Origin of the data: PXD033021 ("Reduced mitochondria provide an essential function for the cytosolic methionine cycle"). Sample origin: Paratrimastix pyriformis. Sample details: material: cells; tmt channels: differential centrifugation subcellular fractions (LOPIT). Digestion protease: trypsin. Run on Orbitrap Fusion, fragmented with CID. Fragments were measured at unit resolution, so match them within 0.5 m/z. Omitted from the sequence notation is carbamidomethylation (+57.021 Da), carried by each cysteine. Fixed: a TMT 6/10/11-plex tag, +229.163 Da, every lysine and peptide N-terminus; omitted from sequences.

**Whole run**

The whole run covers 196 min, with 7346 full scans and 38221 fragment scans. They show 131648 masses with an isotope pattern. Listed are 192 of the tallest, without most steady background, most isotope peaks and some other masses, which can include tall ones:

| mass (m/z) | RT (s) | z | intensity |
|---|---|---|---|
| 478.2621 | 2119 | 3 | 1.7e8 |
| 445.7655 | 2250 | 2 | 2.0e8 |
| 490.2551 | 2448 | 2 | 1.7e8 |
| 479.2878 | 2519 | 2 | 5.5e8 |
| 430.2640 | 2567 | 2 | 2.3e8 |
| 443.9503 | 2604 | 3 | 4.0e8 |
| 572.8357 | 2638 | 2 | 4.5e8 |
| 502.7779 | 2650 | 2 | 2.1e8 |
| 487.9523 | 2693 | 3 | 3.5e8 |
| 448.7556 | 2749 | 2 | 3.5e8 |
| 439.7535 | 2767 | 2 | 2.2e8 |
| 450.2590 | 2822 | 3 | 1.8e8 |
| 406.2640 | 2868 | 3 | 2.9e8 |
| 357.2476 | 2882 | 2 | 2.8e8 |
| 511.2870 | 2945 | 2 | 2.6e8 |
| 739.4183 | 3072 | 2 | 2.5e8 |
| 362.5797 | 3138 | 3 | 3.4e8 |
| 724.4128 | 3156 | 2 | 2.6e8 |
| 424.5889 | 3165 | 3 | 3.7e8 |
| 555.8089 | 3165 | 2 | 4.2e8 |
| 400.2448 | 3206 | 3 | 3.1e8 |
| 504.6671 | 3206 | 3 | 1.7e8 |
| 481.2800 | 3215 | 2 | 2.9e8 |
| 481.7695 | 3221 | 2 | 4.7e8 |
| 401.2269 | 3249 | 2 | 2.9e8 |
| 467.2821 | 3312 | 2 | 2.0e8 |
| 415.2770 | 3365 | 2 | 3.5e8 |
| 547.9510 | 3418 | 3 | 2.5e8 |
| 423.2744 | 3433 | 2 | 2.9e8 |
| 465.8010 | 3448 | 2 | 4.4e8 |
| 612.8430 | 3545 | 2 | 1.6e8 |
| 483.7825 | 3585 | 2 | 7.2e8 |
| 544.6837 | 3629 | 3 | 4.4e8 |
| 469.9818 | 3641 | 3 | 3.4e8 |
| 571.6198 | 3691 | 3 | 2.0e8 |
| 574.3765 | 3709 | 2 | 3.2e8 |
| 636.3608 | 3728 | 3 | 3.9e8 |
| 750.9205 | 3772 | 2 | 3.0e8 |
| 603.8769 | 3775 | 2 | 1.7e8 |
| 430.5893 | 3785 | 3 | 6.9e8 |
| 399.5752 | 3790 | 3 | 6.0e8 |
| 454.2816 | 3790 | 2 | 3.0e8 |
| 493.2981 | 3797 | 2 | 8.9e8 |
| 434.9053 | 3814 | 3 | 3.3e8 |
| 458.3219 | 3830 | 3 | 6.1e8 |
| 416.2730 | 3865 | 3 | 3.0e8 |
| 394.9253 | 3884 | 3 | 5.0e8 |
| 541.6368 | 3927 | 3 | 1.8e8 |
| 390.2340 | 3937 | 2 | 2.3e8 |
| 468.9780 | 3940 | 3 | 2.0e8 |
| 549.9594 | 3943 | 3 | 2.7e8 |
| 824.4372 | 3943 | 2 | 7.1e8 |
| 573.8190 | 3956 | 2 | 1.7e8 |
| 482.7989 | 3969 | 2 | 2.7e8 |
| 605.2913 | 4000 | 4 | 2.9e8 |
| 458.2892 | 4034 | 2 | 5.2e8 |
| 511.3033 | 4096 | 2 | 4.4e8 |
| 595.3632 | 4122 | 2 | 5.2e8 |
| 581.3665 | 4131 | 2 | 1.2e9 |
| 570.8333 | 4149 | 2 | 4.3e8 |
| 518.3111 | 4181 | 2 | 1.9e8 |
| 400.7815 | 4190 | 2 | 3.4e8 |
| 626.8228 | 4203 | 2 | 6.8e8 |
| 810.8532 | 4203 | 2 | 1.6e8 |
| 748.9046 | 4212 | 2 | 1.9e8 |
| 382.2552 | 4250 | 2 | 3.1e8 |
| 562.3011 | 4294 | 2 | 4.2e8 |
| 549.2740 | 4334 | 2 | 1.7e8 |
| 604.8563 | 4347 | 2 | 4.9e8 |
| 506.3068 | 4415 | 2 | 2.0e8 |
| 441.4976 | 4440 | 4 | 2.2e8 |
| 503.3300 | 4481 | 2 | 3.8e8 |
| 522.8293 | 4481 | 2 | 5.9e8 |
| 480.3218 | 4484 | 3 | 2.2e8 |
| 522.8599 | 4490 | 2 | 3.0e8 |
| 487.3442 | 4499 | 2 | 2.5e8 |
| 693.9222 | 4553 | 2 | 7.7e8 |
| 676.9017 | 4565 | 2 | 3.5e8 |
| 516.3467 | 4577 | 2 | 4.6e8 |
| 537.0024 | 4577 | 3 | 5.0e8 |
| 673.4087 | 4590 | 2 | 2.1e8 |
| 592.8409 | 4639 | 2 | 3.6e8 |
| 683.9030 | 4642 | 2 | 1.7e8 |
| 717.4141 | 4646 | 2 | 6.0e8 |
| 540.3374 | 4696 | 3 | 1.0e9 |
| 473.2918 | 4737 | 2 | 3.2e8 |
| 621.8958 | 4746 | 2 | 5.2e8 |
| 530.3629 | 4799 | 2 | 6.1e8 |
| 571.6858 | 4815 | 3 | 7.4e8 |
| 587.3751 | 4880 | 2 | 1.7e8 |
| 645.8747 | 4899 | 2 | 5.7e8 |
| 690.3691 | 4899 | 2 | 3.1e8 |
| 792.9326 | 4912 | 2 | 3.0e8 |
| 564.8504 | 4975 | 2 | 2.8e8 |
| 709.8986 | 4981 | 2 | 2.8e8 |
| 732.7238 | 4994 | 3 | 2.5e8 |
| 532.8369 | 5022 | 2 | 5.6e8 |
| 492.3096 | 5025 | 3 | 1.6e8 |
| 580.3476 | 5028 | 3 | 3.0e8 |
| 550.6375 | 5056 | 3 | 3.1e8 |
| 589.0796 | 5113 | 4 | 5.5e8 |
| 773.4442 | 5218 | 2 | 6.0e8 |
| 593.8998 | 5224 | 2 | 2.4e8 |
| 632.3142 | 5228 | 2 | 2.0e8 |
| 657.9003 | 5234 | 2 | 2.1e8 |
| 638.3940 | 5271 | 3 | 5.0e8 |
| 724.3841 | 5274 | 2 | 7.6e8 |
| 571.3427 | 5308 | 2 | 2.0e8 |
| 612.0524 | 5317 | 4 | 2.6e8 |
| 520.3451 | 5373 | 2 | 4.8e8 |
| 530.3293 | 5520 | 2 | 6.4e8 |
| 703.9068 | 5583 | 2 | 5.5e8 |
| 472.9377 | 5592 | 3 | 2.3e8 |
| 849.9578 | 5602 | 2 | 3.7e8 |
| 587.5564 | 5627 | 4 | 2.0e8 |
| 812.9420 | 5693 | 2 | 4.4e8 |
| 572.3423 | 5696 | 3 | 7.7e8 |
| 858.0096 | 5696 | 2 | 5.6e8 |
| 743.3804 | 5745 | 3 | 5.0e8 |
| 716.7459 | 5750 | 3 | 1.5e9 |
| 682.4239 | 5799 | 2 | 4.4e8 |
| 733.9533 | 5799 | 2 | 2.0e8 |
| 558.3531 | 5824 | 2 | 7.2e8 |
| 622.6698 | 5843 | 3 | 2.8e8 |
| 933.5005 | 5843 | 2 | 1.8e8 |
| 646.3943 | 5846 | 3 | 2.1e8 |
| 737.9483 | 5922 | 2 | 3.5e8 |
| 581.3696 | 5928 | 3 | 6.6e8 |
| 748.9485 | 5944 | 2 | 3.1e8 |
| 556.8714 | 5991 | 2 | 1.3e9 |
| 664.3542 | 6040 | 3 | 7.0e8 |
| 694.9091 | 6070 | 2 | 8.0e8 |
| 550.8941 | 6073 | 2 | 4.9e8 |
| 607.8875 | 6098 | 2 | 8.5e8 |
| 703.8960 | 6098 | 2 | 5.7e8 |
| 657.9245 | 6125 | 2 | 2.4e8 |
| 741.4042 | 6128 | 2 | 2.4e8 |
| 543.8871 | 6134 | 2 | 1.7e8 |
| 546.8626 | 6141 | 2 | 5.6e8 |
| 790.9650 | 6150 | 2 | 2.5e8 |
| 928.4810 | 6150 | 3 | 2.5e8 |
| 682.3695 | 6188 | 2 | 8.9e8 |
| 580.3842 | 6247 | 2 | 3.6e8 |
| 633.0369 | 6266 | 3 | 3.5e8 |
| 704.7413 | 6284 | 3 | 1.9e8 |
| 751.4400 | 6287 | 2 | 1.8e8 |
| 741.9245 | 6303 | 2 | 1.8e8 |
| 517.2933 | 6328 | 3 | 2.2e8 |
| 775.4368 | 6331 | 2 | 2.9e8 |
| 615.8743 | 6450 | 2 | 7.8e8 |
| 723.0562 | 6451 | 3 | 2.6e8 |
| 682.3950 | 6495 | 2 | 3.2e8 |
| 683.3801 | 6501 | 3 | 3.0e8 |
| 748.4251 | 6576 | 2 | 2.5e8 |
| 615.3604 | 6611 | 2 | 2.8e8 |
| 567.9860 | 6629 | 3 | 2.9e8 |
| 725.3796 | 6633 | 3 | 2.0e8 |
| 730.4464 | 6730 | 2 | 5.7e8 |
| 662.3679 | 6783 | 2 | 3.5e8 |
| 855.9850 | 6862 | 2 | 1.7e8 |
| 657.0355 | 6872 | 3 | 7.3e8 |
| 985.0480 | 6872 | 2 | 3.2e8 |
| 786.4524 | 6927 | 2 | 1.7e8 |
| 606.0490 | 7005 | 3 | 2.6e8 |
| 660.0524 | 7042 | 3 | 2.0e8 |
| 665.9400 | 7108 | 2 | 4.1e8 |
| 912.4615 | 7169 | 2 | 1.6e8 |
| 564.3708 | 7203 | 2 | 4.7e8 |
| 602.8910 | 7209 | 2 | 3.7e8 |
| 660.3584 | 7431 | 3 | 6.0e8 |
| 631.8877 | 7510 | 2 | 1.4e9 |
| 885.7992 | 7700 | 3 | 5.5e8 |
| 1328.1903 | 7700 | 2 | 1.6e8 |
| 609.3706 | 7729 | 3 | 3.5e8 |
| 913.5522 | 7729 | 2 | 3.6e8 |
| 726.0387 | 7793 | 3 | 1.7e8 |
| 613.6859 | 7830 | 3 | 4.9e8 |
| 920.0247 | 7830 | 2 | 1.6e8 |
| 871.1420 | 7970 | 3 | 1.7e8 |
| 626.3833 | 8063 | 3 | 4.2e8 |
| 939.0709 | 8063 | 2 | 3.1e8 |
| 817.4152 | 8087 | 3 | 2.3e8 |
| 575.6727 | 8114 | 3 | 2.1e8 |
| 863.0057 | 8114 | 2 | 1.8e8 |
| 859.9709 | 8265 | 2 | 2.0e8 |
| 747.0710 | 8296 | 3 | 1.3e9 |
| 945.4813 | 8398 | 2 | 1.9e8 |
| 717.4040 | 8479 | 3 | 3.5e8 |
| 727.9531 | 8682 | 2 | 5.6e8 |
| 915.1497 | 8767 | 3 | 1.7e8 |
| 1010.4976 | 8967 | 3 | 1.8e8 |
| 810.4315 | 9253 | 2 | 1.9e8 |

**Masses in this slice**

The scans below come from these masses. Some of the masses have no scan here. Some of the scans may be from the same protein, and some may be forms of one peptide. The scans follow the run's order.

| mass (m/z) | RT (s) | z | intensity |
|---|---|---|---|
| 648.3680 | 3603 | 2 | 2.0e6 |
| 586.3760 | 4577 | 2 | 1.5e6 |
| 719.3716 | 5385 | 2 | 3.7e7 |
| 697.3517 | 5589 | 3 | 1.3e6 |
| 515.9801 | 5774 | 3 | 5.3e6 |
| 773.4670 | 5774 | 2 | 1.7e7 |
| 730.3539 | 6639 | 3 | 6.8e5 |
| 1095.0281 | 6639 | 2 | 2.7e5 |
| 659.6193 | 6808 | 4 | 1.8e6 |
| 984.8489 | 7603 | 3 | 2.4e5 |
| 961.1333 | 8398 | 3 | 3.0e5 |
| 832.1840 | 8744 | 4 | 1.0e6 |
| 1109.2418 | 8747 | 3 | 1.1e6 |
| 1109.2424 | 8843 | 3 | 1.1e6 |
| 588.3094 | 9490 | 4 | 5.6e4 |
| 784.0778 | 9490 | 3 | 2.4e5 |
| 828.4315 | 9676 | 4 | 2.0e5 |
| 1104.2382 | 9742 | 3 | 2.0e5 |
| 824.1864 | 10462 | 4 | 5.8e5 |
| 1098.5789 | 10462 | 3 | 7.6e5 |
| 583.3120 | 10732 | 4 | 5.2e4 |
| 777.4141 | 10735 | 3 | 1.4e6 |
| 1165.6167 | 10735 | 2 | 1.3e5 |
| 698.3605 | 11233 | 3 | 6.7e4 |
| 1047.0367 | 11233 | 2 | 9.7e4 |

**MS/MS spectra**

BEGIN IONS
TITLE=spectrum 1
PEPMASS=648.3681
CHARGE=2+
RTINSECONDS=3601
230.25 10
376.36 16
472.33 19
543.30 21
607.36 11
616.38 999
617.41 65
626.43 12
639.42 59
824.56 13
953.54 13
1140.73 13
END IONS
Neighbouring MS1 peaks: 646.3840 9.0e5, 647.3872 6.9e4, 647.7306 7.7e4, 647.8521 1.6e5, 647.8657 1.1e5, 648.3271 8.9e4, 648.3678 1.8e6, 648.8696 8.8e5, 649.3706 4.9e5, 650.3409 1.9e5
Matched peaks: {"precursor-H2O^2": 639.42, "b3": 543.30, "b2": 472.33, "y1": 376.36, "y6": 953.54}
Peptide candidates:
1. LEAM(+15.99)TEK (fairly high, 90%)
Source protein: a variant or close relative of Pyruvate, phosphate dikinase (PPDK, A0SNX6)

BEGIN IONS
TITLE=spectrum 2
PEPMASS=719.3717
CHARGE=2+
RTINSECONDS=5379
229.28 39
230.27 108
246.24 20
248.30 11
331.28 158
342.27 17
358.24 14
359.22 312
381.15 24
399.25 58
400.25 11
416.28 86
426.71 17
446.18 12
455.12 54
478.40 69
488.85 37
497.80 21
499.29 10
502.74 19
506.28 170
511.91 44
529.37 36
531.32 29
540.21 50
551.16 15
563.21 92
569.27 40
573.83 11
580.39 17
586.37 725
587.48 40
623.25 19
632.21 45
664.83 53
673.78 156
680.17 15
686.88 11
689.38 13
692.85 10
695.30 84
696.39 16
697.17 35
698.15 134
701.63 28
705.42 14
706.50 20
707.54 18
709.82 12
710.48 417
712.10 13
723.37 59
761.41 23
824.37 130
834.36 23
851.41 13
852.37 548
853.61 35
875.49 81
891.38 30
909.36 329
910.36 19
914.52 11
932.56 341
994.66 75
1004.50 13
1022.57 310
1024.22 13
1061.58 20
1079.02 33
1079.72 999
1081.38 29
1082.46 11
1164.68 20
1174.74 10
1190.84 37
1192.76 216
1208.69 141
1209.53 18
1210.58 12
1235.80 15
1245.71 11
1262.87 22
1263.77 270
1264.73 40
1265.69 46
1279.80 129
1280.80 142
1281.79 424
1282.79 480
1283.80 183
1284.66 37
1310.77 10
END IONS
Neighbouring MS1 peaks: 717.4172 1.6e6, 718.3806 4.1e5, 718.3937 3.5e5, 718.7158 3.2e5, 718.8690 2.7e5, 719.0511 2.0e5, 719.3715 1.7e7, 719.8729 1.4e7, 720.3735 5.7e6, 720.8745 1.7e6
Matched peaks: {"y10": 1079.72, "y6": 586.37, "b5": 852.37, "precursor-H2O^2": 710.48, "y9": 932.56, "b6": 909.36, "y3 or b1": 359.22, "b7": 1022.57, "b10": 1263.77, "b9": 1192.76, "b2": 506.28, "a1": 331.28, "a5": 824.37, "b3": 563.21, "y4": 416.28, "a4": 695.30, "y8": 875.49, "a2": 478.40, "b4": 723.37, "y4-NH3": 399.25, "y6+i": 587.48, "y6-NH3": 569.27, "b10+i": 1264.73, "y2-NH3": 229.28, "y5": 529.37, "b6-H2O": 891.38, "b5-H2O": 834.36, "a9": 1164.68, "b6+i": 910.36, "y4-NH3+i": 400.25}
Peptide candidates:
1. EFGCEGIGLAR (high, 99%)
Source protein: a variant or close relative of Pyruvate, phosphate dikinase (PPDK, A0SNX6)

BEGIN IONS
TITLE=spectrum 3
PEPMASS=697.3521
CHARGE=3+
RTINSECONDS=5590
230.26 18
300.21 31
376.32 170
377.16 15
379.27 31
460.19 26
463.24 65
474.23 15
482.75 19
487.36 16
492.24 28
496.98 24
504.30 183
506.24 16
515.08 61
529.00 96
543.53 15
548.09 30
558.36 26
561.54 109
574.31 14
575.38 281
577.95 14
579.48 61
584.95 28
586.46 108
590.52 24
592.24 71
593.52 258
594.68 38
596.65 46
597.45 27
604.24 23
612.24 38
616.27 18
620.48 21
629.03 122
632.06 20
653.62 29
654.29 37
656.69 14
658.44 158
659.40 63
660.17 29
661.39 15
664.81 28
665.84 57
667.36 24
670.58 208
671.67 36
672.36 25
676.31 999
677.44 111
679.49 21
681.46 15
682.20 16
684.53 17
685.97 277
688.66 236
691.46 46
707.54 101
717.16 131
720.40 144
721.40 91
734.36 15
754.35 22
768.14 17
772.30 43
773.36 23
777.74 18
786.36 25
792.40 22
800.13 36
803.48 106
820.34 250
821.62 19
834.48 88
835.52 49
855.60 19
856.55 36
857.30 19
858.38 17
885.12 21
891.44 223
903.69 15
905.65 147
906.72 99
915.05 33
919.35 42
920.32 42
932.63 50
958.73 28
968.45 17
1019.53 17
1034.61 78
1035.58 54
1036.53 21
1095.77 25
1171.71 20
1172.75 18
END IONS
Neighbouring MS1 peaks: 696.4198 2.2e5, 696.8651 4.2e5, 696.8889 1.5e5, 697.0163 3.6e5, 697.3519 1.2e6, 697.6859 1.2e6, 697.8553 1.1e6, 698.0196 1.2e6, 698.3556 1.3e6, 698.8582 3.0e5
Matched peaks: {"b10^2": 685.97, "b8^2": 593.52, "a6": 891.44, "b4": 658.44, "y8": 905.65, "y6": 720.40, "y12^2": 717.16, "b9^2": 629.03, "y10^2": 586.46, "y8+i": 906.72, "b7^2": 529.00, "y7": 834.48, "y9": 1034.61, "b4+i": 659.40, "y9+i": 1035.58, "y7+i": 835.52, "b13^2": 856.55, "y3": 379.27, "y4": 492.24, "b14^2": 885.12, "y10": 1171.71, "y10+i": 1172.75}
Peptide candidates:
1. TLVDNM(+15.99)HEANPMLGFR (high, 99%)
Source protein: a variant or close relative of Pyruvate, phosphate dikinase (PPDK, A0SNX6)

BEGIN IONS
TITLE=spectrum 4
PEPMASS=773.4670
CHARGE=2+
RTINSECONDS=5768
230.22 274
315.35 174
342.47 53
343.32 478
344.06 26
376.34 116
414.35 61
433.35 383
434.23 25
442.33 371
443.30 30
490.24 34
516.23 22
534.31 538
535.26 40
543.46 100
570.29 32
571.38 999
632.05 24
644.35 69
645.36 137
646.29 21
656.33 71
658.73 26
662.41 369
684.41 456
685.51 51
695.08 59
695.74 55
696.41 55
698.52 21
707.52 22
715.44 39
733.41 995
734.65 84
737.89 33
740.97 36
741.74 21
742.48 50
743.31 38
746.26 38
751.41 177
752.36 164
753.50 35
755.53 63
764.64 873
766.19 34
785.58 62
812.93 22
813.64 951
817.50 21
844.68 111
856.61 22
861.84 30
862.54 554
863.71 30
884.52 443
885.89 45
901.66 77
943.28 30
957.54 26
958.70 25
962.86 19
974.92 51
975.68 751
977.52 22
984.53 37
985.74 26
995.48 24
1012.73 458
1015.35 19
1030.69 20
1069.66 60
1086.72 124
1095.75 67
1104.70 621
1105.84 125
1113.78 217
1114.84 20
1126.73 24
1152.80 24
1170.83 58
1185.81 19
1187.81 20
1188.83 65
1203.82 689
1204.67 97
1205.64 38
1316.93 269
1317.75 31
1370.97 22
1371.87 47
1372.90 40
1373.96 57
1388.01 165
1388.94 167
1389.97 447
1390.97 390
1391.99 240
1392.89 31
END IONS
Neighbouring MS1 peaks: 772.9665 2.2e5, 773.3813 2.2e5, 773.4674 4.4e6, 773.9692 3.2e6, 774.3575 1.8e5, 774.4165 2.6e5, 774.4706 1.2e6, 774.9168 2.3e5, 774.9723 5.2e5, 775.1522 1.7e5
Matched peaks: {"b3": 571.38, "y5": 733.41, "b5": 813.64, "precursor-H2O^2": 764.64, "y7": 975.68, "y9": 1203.82, "y8": 1104.70, "y6": 862.54, "y3": 534.31, "b1": 343.32, "b7": 1012.73, "b4": 684.41, "b6": 884.52, "y2": 433.35, "b2": 442.33, "y4": 662.41, "b8": 1113.78, "a1": 315.35, "y4-NH3": 645.36, "y8+i": 1105.84, "y8-H2O": 1086.72, "y1": 376.34, "a3": 543.46, "y9+i": 1204.67, "y4-H2O": 644.35, "b8-H2O": 1095.75, "a5": 785.58, "a2": 414.35, "b9": 1170.83, "b4+i": 685.51, "y3+i": 535.26, "y5-H2O": 715.44, "y6+i": 863.71, "b2+i": 443.30, "y7-H2O": 957.54, "y2+i": 434.23, "b9-H2O": 1152.80, "a6": 856.61, "y4-NH3+i": 646.29, "b8+i": 1114.84, "y9-H2O": 1185.81}
Peptide candidates:
1. LVELEAQTGK (high, 99%)
Source protein: Pyruvate, phosphate dikinase (PPDK, A0SNX6)

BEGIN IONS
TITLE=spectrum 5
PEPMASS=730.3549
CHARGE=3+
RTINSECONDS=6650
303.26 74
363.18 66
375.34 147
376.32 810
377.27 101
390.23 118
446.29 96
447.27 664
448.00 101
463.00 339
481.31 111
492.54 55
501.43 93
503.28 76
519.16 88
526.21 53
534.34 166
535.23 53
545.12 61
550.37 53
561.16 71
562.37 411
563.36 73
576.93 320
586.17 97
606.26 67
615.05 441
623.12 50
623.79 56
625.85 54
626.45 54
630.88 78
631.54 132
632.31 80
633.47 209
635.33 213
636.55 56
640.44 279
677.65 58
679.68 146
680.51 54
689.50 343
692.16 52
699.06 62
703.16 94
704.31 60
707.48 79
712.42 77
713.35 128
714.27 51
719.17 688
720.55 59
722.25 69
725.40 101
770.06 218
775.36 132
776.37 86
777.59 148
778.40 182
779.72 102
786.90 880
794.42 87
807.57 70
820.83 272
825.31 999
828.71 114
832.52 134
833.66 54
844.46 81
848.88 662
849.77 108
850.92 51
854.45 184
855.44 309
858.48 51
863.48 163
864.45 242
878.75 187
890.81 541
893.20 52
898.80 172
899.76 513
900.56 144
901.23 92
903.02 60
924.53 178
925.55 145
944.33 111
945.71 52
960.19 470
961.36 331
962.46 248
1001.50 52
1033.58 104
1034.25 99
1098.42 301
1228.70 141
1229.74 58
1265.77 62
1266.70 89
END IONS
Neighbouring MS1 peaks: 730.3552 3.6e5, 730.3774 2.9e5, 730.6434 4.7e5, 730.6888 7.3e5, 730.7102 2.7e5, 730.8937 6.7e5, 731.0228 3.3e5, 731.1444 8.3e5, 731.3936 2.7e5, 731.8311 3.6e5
Matched peaks: {"y11^2": 615.05, "b10^2": 679.68, "y11": 1228.70, "y7": 832.52, "b5": 775.36, "y3": 390.23, "b6-NH3 or b15^2": 944.33, "b12^2": 779.72, "b5+i": 776.37, "y4": 503.28, "y2": 303.26, "y11+i": 1229.74, "y7+i": 833.66}
Peptide candidates:
1. ACGEQWPEGLEAEISQR (fairly high, 90%)
Source protein: Pyruvate, phosphate dikinase (PPDK, A0SNX6)

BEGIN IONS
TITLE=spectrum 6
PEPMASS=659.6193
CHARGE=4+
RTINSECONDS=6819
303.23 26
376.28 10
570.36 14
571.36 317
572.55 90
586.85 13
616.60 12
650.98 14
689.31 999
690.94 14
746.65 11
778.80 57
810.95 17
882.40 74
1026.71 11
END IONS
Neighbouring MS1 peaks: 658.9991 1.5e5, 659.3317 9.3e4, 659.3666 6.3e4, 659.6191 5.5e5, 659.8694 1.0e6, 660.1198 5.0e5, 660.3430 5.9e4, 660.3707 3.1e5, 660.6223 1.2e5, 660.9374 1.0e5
Matched peaks: {"y15^3": 689.31, "b3": 571.36, "b3+i": 572.55, "b16^3": 778.80, "y2": 303.23}
Peptide candidates:
1. LLDPPLHEFLPTEEKDQR (fairly high, 90%)
Source protein: a variant or close relative of Pyruvate, phosphate dikinase (PPDK, A0SNX6)

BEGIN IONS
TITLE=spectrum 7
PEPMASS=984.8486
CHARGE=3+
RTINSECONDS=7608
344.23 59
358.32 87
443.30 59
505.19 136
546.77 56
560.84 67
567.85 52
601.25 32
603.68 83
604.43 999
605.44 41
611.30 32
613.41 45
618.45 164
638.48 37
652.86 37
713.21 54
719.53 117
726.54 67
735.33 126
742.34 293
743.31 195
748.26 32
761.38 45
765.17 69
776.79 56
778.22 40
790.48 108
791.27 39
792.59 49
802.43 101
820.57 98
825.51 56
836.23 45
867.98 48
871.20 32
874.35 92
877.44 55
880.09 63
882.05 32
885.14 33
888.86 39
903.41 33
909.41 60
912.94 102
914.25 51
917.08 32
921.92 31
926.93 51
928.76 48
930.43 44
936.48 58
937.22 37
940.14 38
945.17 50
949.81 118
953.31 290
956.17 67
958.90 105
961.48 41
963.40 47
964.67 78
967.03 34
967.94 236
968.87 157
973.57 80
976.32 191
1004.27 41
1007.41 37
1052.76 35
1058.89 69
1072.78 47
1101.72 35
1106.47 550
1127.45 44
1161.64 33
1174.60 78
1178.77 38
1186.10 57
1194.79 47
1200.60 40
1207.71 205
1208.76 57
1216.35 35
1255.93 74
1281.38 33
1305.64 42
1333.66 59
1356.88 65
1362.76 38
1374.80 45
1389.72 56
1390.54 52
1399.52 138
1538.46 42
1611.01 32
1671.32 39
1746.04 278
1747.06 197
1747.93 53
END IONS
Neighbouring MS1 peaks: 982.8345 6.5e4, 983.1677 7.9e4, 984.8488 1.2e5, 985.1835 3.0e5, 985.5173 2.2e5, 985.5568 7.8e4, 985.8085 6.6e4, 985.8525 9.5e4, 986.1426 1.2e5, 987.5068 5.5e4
Matched peaks: {"b6^2": 604.43, "b14^2": 1106.47, "y7": 742.34, "y15": 1746.04, "b6": 1207.71, "y15+i": 1747.06, "b4": 735.33, "b9^2": 790.48, "b2": 443.30, "b1": 344.23, "b6+i": 1208.76, "b20^2": 1389.72, "b11^2": 926.93}
Peptide candidates:
1. NVYEKDPFQCLDQDGVGQLIR (high, 99%)
Source protein: a variant or close relative of Pyruvate, phosphate dikinase (PPDK, A0SNX6)

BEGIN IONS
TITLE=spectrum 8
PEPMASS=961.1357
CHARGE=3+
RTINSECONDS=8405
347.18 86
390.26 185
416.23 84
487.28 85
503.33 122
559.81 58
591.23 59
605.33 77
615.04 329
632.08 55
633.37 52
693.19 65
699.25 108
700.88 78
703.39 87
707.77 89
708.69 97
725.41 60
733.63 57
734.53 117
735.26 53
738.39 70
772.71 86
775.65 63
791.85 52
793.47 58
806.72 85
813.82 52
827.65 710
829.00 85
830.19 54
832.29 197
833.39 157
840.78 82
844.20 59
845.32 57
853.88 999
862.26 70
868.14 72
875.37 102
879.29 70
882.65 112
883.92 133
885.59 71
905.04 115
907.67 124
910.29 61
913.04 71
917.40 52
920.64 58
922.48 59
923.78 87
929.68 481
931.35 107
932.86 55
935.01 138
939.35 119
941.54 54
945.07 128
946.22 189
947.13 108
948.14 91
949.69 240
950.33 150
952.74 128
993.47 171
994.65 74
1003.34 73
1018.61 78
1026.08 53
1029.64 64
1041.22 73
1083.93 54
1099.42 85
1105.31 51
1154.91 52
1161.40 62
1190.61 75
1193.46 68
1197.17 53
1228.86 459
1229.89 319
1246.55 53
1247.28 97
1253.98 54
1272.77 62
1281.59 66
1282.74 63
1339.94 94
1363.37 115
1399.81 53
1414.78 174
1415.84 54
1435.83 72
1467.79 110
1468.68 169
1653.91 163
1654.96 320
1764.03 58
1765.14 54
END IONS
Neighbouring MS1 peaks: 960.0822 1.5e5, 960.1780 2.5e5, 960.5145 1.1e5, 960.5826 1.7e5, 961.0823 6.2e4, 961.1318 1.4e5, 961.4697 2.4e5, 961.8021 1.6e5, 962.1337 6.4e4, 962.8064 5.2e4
Relative to scan 5, the neutral mass is about 692.34 Da heavier. Shared peaks include scan 5's y3, y4, y7, y11 and y11^2. Shifted by that mass: scan 5's b5 to 1467.79 (b11 here).
Matched peaks: {"b12^2": 827.65, "y11": 1228.86, "y11^2": 615.04, "y11+i": 1229.89, "y7": 832.29, "y3": 390.26, "y12": 1414.78, "b7": 993.47, "b12": 1653.91, "y16^2": 945.07, "y4": 503.33, "b11^2": 734.53, "b11": 1467.79, "y12^2": 707.77, "y6": 703.39, "b7+i": 994.65, "b11-H2O^2": 725.41, "b3": 591.23, "b6": 922.48, "b5": 793.47, "y12+i": 1415.84}
Peptide candidates:
1. FTITTEACGEQWPEGLEAEISQR (high, 99%)
Source protein: Pyruvate, phosphate dikinase (PPDK, A0SNX6)

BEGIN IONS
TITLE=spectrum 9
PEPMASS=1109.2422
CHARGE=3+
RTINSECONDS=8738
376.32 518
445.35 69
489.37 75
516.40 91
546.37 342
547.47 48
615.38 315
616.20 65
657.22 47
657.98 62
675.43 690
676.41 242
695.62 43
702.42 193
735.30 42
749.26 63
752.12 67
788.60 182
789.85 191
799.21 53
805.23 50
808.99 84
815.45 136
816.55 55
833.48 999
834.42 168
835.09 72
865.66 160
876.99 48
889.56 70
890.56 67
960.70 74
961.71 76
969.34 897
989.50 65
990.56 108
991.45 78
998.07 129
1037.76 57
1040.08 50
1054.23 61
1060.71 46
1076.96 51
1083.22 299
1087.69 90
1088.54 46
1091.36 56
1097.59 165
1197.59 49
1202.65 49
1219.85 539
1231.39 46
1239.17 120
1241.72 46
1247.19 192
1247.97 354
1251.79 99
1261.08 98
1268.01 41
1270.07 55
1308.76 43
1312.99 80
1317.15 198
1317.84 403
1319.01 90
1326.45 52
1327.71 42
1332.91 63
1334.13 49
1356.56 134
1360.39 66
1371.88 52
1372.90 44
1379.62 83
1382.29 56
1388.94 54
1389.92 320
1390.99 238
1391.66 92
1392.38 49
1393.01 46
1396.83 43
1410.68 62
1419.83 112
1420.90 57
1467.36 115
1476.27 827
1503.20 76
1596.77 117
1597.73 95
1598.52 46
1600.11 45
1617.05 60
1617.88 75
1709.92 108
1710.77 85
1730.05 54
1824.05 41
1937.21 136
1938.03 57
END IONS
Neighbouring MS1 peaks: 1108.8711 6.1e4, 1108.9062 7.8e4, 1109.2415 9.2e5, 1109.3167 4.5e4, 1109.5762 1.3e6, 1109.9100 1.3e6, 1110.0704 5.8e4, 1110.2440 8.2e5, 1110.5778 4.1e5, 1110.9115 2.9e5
Matched peaks: {"b7": 833.48, "b17^2": 969.34, "y4": 675.43, "y9": 1219.85, "y1": 376.32, "y3": 546.37, "y11": 1389.92, "b5": 615.38, "y4+i": 676.41, "b24-H2O^2": 1317.15, "b6": 702.42, "y21^2": 1247.19, "b14-H2O^2": 789.85, "y5": 788.60, "b7+i": 834.42, "y14^2": 865.66, "b7-H2O": 815.45, "y23^2": 1356.56, "b14": 1596.77, "y7": 990.56, "b15": 1709.92, "b14+i": 1597.73, "b4": 516.40, "y8-H2O or y18-H2O^2": 1087.69, "b15+i": 1710.77, "y13^2": 808.99, "b12-NH3": 1379.62, "y7+i": 991.45, "y2": 489.37, "y13+i": 1617.88, "y6": 889.56, "b3": 445.35, "y12^2": 752.12, "b5+i": 616.20, "y10": 1332.91, "b19^2": 1054.23, "y13": 1617.05, "b7-H2O+i": 816.55, "y14": 1730.05, "y11-H2O": 1371.88, "y9-NH3": 1202.65, "y3+i": 547.47, "y11-H2O+i": 1372.90, "y11^2": 695.62}
Peptide candidates:
1. SGAAVSMPGM(+15.99)M(+15.99)DTVLNLGLNDTTIEGLK (fairly high, 95%)
Source protein: Pyruvate, phosphate dikinase (PPDK, A0SNX6)

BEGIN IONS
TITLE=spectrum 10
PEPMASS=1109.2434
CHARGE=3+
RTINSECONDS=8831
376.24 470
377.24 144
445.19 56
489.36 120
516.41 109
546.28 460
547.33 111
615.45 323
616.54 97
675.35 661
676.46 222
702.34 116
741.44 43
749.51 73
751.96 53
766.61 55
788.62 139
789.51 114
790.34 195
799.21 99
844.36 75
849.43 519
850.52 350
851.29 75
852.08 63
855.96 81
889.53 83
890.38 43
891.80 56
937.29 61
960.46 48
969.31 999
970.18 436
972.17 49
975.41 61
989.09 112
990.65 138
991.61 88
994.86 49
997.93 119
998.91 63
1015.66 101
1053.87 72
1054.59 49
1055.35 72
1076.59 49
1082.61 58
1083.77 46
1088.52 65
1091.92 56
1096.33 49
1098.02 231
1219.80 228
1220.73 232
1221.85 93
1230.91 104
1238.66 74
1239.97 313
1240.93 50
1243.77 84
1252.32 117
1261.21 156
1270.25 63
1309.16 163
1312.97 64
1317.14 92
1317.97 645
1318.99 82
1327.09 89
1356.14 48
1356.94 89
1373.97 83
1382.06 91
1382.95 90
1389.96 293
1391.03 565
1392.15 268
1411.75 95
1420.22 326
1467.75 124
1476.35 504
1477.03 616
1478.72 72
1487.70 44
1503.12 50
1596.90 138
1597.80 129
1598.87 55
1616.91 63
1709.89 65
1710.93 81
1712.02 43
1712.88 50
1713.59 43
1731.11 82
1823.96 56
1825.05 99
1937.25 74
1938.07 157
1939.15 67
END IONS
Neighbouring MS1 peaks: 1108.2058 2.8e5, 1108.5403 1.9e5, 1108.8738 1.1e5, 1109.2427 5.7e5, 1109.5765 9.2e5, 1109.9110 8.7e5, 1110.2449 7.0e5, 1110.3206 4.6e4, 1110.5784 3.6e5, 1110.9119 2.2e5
Matched peaks: {"b17^2": 969.31, "y4": 675.35, "y26^2": 1477.03, "b25^2": 1391.03, "b7": 849.43, "y1": 376.24, "y3": 546.28, "b7+i": 850.52, "b5": 615.45, "y11": 1389.96, "y9": 1219.80, "y4+i": 676.46, "y1+i": 377.24, "y5": 788.62, "b14": 1596.90, "y7": 990.65, "b14+i": 1597.80, "y2": 489.36, "b18^2": 997.93, "b6": 702.34, "y3+i": 547.33, "b4": 516.41, "b14^2": 799.21, "b5+i": 616.54, "b24-H2O^2": 1317.14, "y7+i": 991.61, "y6": 889.53, "b15+i": 1710.93, "b15": 1709.89, "y22^2": 1312.97, "y13": 1616.91, "b16": 1823.96, "b3": 445.19, "y12^2": 751.96, "y23^2": 1356.14, "y6+i": 890.38}
Peptide candidates:
1. SGAAVSM(+15.99)PGMM(+15.99)DTVLNLGLNDTTIEGLK (low, 50%)
2. SGAAVSM(+15.99)PGM(+15.99)MDTVLNLGLNDTTIEGLK (low, 45%)
Source protein: Pyruvate, phosphate dikinase (PPDK, A0SNX6)

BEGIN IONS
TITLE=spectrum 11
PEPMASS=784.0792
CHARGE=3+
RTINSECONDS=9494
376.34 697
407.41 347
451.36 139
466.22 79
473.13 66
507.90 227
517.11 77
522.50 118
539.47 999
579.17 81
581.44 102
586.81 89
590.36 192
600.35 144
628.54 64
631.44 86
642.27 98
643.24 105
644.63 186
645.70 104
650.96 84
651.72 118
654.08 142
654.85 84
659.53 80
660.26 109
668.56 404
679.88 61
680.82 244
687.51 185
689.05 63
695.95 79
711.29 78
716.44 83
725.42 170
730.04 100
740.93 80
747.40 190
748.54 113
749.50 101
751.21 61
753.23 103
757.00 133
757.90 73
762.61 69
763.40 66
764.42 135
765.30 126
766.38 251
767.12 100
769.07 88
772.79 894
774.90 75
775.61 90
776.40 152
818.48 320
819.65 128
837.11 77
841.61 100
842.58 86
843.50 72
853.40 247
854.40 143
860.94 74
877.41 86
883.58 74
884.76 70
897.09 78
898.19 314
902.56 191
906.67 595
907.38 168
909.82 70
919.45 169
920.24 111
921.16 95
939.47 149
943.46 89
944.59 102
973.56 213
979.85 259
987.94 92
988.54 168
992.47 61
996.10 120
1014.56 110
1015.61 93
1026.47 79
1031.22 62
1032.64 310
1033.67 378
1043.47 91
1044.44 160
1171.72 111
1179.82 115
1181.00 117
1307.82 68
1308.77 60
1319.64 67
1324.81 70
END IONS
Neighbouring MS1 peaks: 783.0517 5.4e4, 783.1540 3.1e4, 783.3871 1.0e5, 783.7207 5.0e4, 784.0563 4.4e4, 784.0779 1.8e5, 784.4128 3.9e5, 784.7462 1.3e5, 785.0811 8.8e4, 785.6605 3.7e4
Matched peaks: {"y2": 539.47, "y1": 376.34, "b14^2": 906.67, "y3": 668.56, "b6": 818.48, "b8": 1032.64, "y5": 853.40, "b9^2": 590.36, "b5": 747.40, "b7": 919.45, "b4": 600.35, "y5+i": 854.40, "y4-H2O": 764.42, "b6+i": 819.65, "b9": 1179.82, "b5+i": 748.54, "y7": 1171.72, "y10^2": 767.12, "b15^2": 987.94, "y6": 1043.47, "y9^2": 716.44, "y6-NH3": 1026.47, "b8^2": 517.11, "b10": 1307.82, "b10+i": 1308.77}
Peptide candidates:
1. LEGAFATIM(+15.99)QW(+3.99)ANEYK (fairly high, 90%)
Source protein: a variant or close relative of Pyruvate, phosphate dikinase (PPDK, A0SNX6)

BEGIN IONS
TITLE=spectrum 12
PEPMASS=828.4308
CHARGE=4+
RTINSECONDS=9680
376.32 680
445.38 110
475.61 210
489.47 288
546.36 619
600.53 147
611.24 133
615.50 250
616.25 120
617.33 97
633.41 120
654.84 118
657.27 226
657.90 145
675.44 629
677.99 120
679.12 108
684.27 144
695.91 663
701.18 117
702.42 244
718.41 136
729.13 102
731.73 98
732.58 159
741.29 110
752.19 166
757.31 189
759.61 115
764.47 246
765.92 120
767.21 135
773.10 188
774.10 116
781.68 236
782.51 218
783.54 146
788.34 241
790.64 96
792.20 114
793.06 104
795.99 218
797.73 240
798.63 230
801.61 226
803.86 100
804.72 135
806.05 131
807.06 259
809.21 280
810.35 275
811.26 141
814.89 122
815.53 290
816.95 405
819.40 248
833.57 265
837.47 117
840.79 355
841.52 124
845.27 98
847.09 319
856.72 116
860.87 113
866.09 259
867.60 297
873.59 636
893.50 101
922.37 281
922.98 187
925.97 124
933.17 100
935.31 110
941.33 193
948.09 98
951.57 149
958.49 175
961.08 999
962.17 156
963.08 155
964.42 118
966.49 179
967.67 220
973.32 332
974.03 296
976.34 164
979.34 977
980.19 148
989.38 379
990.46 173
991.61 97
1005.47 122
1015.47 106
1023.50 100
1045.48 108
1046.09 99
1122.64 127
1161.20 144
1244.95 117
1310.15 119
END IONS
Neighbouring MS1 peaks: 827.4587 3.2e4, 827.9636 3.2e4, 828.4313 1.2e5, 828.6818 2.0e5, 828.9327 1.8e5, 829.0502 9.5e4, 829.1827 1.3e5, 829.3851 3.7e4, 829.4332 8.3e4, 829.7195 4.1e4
Matched peaks: {"b17^2": 961.08, "y1": 376.32, "y11^2": 695.91, "y4": 675.44, "y3": 546.36, "b18^2": 989.38, "b7-H2O": 815.53, "y2": 489.47, "b7": 833.57, "y14^2": 866.09, "b5": 615.50, "b6": 702.42, "b21^2": 1161.20, "b3 or y6^2": 445.38, "b19^2": 1046.09}
Peptide candidates:
1. SGAAVSMPGMM(+15.99)DTVLNLGLN(+0.98)DTTIEGLK (low, 45%)
2. SGAAVSMPGM(+15.99)MDTVLNLGLN(+0.98)DTTIEGLK (low, 45%)
Source protein: Pyruvate, phosphate dikinase (PPDK, A0SNX6)

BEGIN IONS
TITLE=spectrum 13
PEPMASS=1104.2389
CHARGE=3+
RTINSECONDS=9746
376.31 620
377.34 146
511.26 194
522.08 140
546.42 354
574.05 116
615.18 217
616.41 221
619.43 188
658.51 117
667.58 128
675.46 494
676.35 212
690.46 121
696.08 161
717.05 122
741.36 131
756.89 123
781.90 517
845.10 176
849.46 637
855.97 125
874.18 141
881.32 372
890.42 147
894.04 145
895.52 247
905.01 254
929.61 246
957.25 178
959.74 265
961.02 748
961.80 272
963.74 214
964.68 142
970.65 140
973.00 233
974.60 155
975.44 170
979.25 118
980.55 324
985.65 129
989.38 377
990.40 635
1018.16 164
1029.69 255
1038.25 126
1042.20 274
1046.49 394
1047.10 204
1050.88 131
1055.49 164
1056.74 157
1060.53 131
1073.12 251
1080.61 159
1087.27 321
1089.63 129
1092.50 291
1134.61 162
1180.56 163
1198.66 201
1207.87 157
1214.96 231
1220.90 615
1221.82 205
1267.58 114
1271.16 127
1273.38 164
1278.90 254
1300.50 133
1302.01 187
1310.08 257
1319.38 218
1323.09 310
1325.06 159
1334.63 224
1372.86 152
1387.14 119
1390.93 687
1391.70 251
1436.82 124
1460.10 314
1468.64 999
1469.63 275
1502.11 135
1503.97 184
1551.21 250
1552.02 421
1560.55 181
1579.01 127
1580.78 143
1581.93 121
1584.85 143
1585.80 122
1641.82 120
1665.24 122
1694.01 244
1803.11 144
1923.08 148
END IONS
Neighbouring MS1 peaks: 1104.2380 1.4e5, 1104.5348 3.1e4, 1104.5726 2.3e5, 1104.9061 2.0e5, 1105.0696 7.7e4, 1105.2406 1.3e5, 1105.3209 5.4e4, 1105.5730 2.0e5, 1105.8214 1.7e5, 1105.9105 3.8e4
Relative to scan 9, this peptide measures about 15.01 Da lighter. The peaks in common include scan 9's y1, y3, y4 and y11^2. Shifted by that mass, divided by the ion's charge: scan 9's b19^2 to 1046.49.
Matched peaks: {"b27^2": 1468.64, "b17^2": 961.02, "y11": 1390.93, "b7": 849.46, "y1": 376.31, "b14-H2O^2": 781.90, "y4": 675.46, "b19^2": 1046.49, "b18^2": 989.38, "y3": 546.42, "b18-H2O^2": 980.55, "b16-H2O^2": 895.52, "y4+i": 676.35, "y12": 1503.97, "y16-H2O^2": 957.25, "b10": 1134.61, "y11^2": 696.08, "y1+i": 377.34, "b14": 1580.78, "y10^2": 667.58, "b14+i": 1581.93}
Peptide candidates:
1. SGAAVSM(+15.99)PGMMDTVLNLGLN(+0.98)DTTIEGLK (medium, 80%)
2. SGAAVSMPGM(+15.99)MDTVLNLGLN(+0.98)DTTIEGLK (very low, 5%)
Source protein: Pyruvate, phosphate dikinase (PPDK, A0SNX6)

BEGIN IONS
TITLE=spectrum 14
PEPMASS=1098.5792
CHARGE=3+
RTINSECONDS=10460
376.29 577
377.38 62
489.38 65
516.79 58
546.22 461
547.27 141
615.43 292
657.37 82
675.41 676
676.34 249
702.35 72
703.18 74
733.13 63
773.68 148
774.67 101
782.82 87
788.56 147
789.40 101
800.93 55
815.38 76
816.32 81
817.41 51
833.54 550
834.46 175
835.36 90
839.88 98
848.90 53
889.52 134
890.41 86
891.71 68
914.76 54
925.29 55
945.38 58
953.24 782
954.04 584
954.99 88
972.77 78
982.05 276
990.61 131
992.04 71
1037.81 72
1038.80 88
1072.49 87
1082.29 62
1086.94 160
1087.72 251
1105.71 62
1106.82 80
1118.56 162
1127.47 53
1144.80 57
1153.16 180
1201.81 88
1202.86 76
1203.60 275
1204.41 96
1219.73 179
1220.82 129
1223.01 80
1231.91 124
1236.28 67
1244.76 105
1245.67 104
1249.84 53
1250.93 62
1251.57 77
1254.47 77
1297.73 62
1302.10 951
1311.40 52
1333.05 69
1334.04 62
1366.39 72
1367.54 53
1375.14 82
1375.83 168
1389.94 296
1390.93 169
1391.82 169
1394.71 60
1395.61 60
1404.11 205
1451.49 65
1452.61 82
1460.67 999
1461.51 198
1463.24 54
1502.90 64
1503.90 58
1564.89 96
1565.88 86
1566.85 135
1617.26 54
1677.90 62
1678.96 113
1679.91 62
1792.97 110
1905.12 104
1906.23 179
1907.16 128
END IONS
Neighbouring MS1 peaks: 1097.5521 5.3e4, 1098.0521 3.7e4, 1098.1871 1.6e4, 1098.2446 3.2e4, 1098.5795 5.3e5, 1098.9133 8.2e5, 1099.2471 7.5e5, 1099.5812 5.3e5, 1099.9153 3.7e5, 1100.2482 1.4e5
Relative to scan 9, this peptide measures about 31.99 Da lighter. Shared peaks include that scan's y1, y2, y3, y4, y5, y6, y7 and y9. Moved by the same mass, divided by the ion's charge: that scan's b14 to 1564.89, b15 to 1677.90, b17^2 to 953.24.
Matched peaks: {"y26^2": 1460.67, "b17^2": 953.24, "y4": 675.41, "y1": 376.29, "b7": 833.54, "y3": 546.22, "y24^2 or y11": 1389.94, "b5": 615.43, "y8-H2O": 1087.72, "y4+i": 676.34, "y9": 1219.73, "b7+i": 834.46, "b10": 1118.56, "y5": 788.56, "y3+i": 547.27, "y6": 889.52, "y7": 990.61, "y9+i": 1220.82, "b23-H2O^2": 1244.76, "b17": 1905.12, "b15^2": 839.88, "b14": 1564.89, "b14^2": 782.82, "y6+i": 890.41, "b14+i": 1565.88, "b25^2": 1375.14, "y4-H2O": 657.37, "b7-H2O": 815.38, "b6": 702.35, "y2": 489.38, "y12": 1502.90, "y8": 1105.71, "b15": 1677.90, "y1+i": 377.38, "y12+i": 1503.90}
Peptide candidates:
1. SGAAVSMPGMMDTVLNLGLNDTTIEGLK (high, 99%)
Source protein: Pyruvate, phosphate dikinase (PPDK, A0SNX6)

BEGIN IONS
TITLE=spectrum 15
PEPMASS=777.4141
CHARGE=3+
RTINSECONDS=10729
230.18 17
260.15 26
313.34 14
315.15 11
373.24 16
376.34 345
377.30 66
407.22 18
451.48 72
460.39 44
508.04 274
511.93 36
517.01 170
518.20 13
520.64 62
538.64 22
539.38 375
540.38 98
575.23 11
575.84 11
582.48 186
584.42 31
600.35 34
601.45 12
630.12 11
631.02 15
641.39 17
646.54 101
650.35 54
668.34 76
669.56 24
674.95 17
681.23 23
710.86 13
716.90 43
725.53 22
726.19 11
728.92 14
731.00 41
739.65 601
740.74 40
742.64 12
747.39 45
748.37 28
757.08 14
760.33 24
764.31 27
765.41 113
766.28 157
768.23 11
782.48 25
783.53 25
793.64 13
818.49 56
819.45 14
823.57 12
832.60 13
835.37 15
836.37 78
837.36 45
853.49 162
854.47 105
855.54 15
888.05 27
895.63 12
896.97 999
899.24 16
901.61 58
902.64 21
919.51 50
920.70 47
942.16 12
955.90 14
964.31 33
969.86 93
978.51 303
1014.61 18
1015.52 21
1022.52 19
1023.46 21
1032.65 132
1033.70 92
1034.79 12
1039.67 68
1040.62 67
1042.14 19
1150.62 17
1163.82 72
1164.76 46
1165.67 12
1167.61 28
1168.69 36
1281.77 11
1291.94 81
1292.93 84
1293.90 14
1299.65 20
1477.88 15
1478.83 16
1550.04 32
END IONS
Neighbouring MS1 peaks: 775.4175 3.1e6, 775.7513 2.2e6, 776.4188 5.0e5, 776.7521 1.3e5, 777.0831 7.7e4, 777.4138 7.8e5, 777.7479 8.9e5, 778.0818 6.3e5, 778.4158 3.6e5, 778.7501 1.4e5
Relative to scan 11, the neutral mass is about 20.00 Da lighter. Recurring here: scan 11's b6, b7, b8, b8^2, y1, y2, y3 and y5.
Matched peaks: {"b11^2": 739.65, "y2": 539.38, "y1": 376.34, "b8-H2O^2": 508.04, "b9^2 or b4-H2O": 582.48, "b8^2": 517.01, "y5": 853.49, "b12-H2O^2": 766.28, "b8": 1032.65, "y4-NH3": 765.41, "y5+i": 854.47, "b10^2": 646.54, "y2+i": 540.38, "b8+i": 1033.70, "b10": 1291.94, "y3": 668.34, "b9": 1163.82, "y6": 1039.67, "y1+i": 377.30, "b6": 818.49, "b7": 919.51, "b9+i": 1164.76, "b5": 747.39, "b4": 600.35, "y7^2": 584.42, "y7": 1167.61, "b5+i": 748.37, "y4": 782.48, "b6+i": 819.45, "b4+i": 601.45}
Peptide candidates:
1. LEGAFATIMQWANEYK (high, 99%)
Source protein: a variant or close relative of Pyruvate, phosphate dikinase (PPDK, A0SNX6)

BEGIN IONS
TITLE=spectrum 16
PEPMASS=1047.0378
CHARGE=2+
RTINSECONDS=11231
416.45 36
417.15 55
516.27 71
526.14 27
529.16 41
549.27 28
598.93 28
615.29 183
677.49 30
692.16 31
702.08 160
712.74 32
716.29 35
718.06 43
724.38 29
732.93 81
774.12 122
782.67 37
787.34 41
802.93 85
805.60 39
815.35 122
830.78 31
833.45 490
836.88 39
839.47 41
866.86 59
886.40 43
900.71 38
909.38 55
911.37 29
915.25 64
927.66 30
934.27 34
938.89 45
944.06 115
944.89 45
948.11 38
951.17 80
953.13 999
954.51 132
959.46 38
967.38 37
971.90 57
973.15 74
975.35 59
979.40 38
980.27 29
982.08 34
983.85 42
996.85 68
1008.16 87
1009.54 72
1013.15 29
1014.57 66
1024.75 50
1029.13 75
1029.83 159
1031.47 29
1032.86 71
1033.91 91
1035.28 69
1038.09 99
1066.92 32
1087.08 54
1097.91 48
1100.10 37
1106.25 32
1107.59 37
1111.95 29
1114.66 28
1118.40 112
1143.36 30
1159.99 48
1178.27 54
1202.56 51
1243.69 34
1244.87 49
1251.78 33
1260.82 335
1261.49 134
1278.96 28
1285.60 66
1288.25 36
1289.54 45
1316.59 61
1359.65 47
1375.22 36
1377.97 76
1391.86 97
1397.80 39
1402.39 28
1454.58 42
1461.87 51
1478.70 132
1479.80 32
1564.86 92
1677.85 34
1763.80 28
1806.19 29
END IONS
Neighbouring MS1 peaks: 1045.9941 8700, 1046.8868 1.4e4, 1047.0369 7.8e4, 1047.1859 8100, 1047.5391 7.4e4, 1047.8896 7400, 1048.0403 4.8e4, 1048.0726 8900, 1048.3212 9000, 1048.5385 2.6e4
Relative to scan 14, the neutral mass is about 1200.65 Da lighter. Shared peaks include that scan's b5, b7, b10, b14 and b15.
Matched peaks: {"b7": 833.45, "y12": 1260.82, "b5": 615.29, "y14": 1478.70, "b7-H2O": 815.35, "b10": 1118.40, "precursor-H2O^2": 1038.09, "y13": 1391.86, "b14": 1564.86, "b4": 516.27, "y4": 416.45, "y12-NH3": 1243.69, "b15": 1677.85, "y14+i": 1479.80}
Peptide candidates:
1. SGAAVSMPGMMDTVLNLGL (fairly high, 90%)
Source protein: Pyruvate, phosphate dikinase (PPDK, A0SNX6)

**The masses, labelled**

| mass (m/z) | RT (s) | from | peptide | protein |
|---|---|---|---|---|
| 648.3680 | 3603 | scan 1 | LEAM(+15.99)TEK | a variant or close relative of PPDK |
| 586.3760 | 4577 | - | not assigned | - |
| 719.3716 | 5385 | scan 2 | EFGCEGIGLAR | a variant or close relative of PPDK |
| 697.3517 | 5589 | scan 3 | TLVDNM(+15.99)HEANPMLGFR | a variant or close relative of PPDK |
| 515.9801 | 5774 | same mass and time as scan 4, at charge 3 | LVELEAQTGK | PPDK |
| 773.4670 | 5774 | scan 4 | LVELEAQTGK | PPDK |
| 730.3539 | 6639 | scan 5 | ACGEQWPEGLEAEISQR | PPDK |
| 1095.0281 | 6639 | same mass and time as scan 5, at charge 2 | ACGEQWPEGLEAEISQR | PPDK |
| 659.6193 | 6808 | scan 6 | LLDPPLHEFLPTEEKDQR | a variant or close relative of PPDK |
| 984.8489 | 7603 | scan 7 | NVYEKDPFQCLDQDGVGQLIR | a variant or close relative of PPDK |
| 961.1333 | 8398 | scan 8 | FTITTEACGEQWPEGLEAEISQR | PPDK |
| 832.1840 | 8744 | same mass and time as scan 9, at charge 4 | SGAAVSMPGM(+15.99)M(+15.99)DTVLNLGLNDTTIEGLK | PPDK |
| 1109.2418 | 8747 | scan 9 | SGAAVSMPGM(+15.99)M(+15.99)DTVLNLGLNDTTIEGLK | PPDK |
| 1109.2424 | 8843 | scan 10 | SGAAVSM(+15.99)PGMM(+15.99)DTVLNLGLNDTTIEGLK (site uncertain) | PPDK |
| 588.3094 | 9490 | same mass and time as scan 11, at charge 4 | LEGAFATIM(+15.99)QW(+3.99)ANEYK | a variant or close relative of PPDK |
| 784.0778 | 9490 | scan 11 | LEGAFATIM(+15.99)QW(+3.99)ANEYK | a variant or close relative of PPDK |
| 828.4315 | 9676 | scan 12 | SGAAVSMPGMM(+15.99)DTVLNLGLN(+0.98)DTTIEGLK (site uncertain) | PPDK |
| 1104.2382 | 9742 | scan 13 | SGAAVSM(+15.99)PGMMDTVLNLGLN(+0.98)DTTIEGLK (site uncertain) | PPDK |
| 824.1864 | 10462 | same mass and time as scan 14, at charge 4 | SGAAVSMPGMMDTVLNLGLNDTTIEGLK | PPDK |
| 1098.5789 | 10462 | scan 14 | SGAAVSMPGMMDTVLNLGLNDTTIEGLK | PPDK |
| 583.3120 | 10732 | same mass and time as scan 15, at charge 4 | LEGAFATIMQWANEYK | a variant or close relative of PPDK |
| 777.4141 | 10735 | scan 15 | LEGAFATIMQWANEYK | a variant or close relative of PPDK |
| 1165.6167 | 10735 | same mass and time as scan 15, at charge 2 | LEGAFATIMQWANEYK | a variant or close relative of PPDK |
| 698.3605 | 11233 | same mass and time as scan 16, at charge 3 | SGAAVSMPGMMDTVLNLGL | PPDK |
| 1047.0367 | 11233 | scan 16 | SGAAVSMPGMMDTVLNLGL | PPDK |

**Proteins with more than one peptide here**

- Scans 1, 2, 3, 4, 5, 6, 7, 8, 9, 10, 11, 12, 13, 14, 15 and 16: 11 peptides of Pyruvate, phosphate dikinase (PPDK, A0SNX6) or of its close relatives.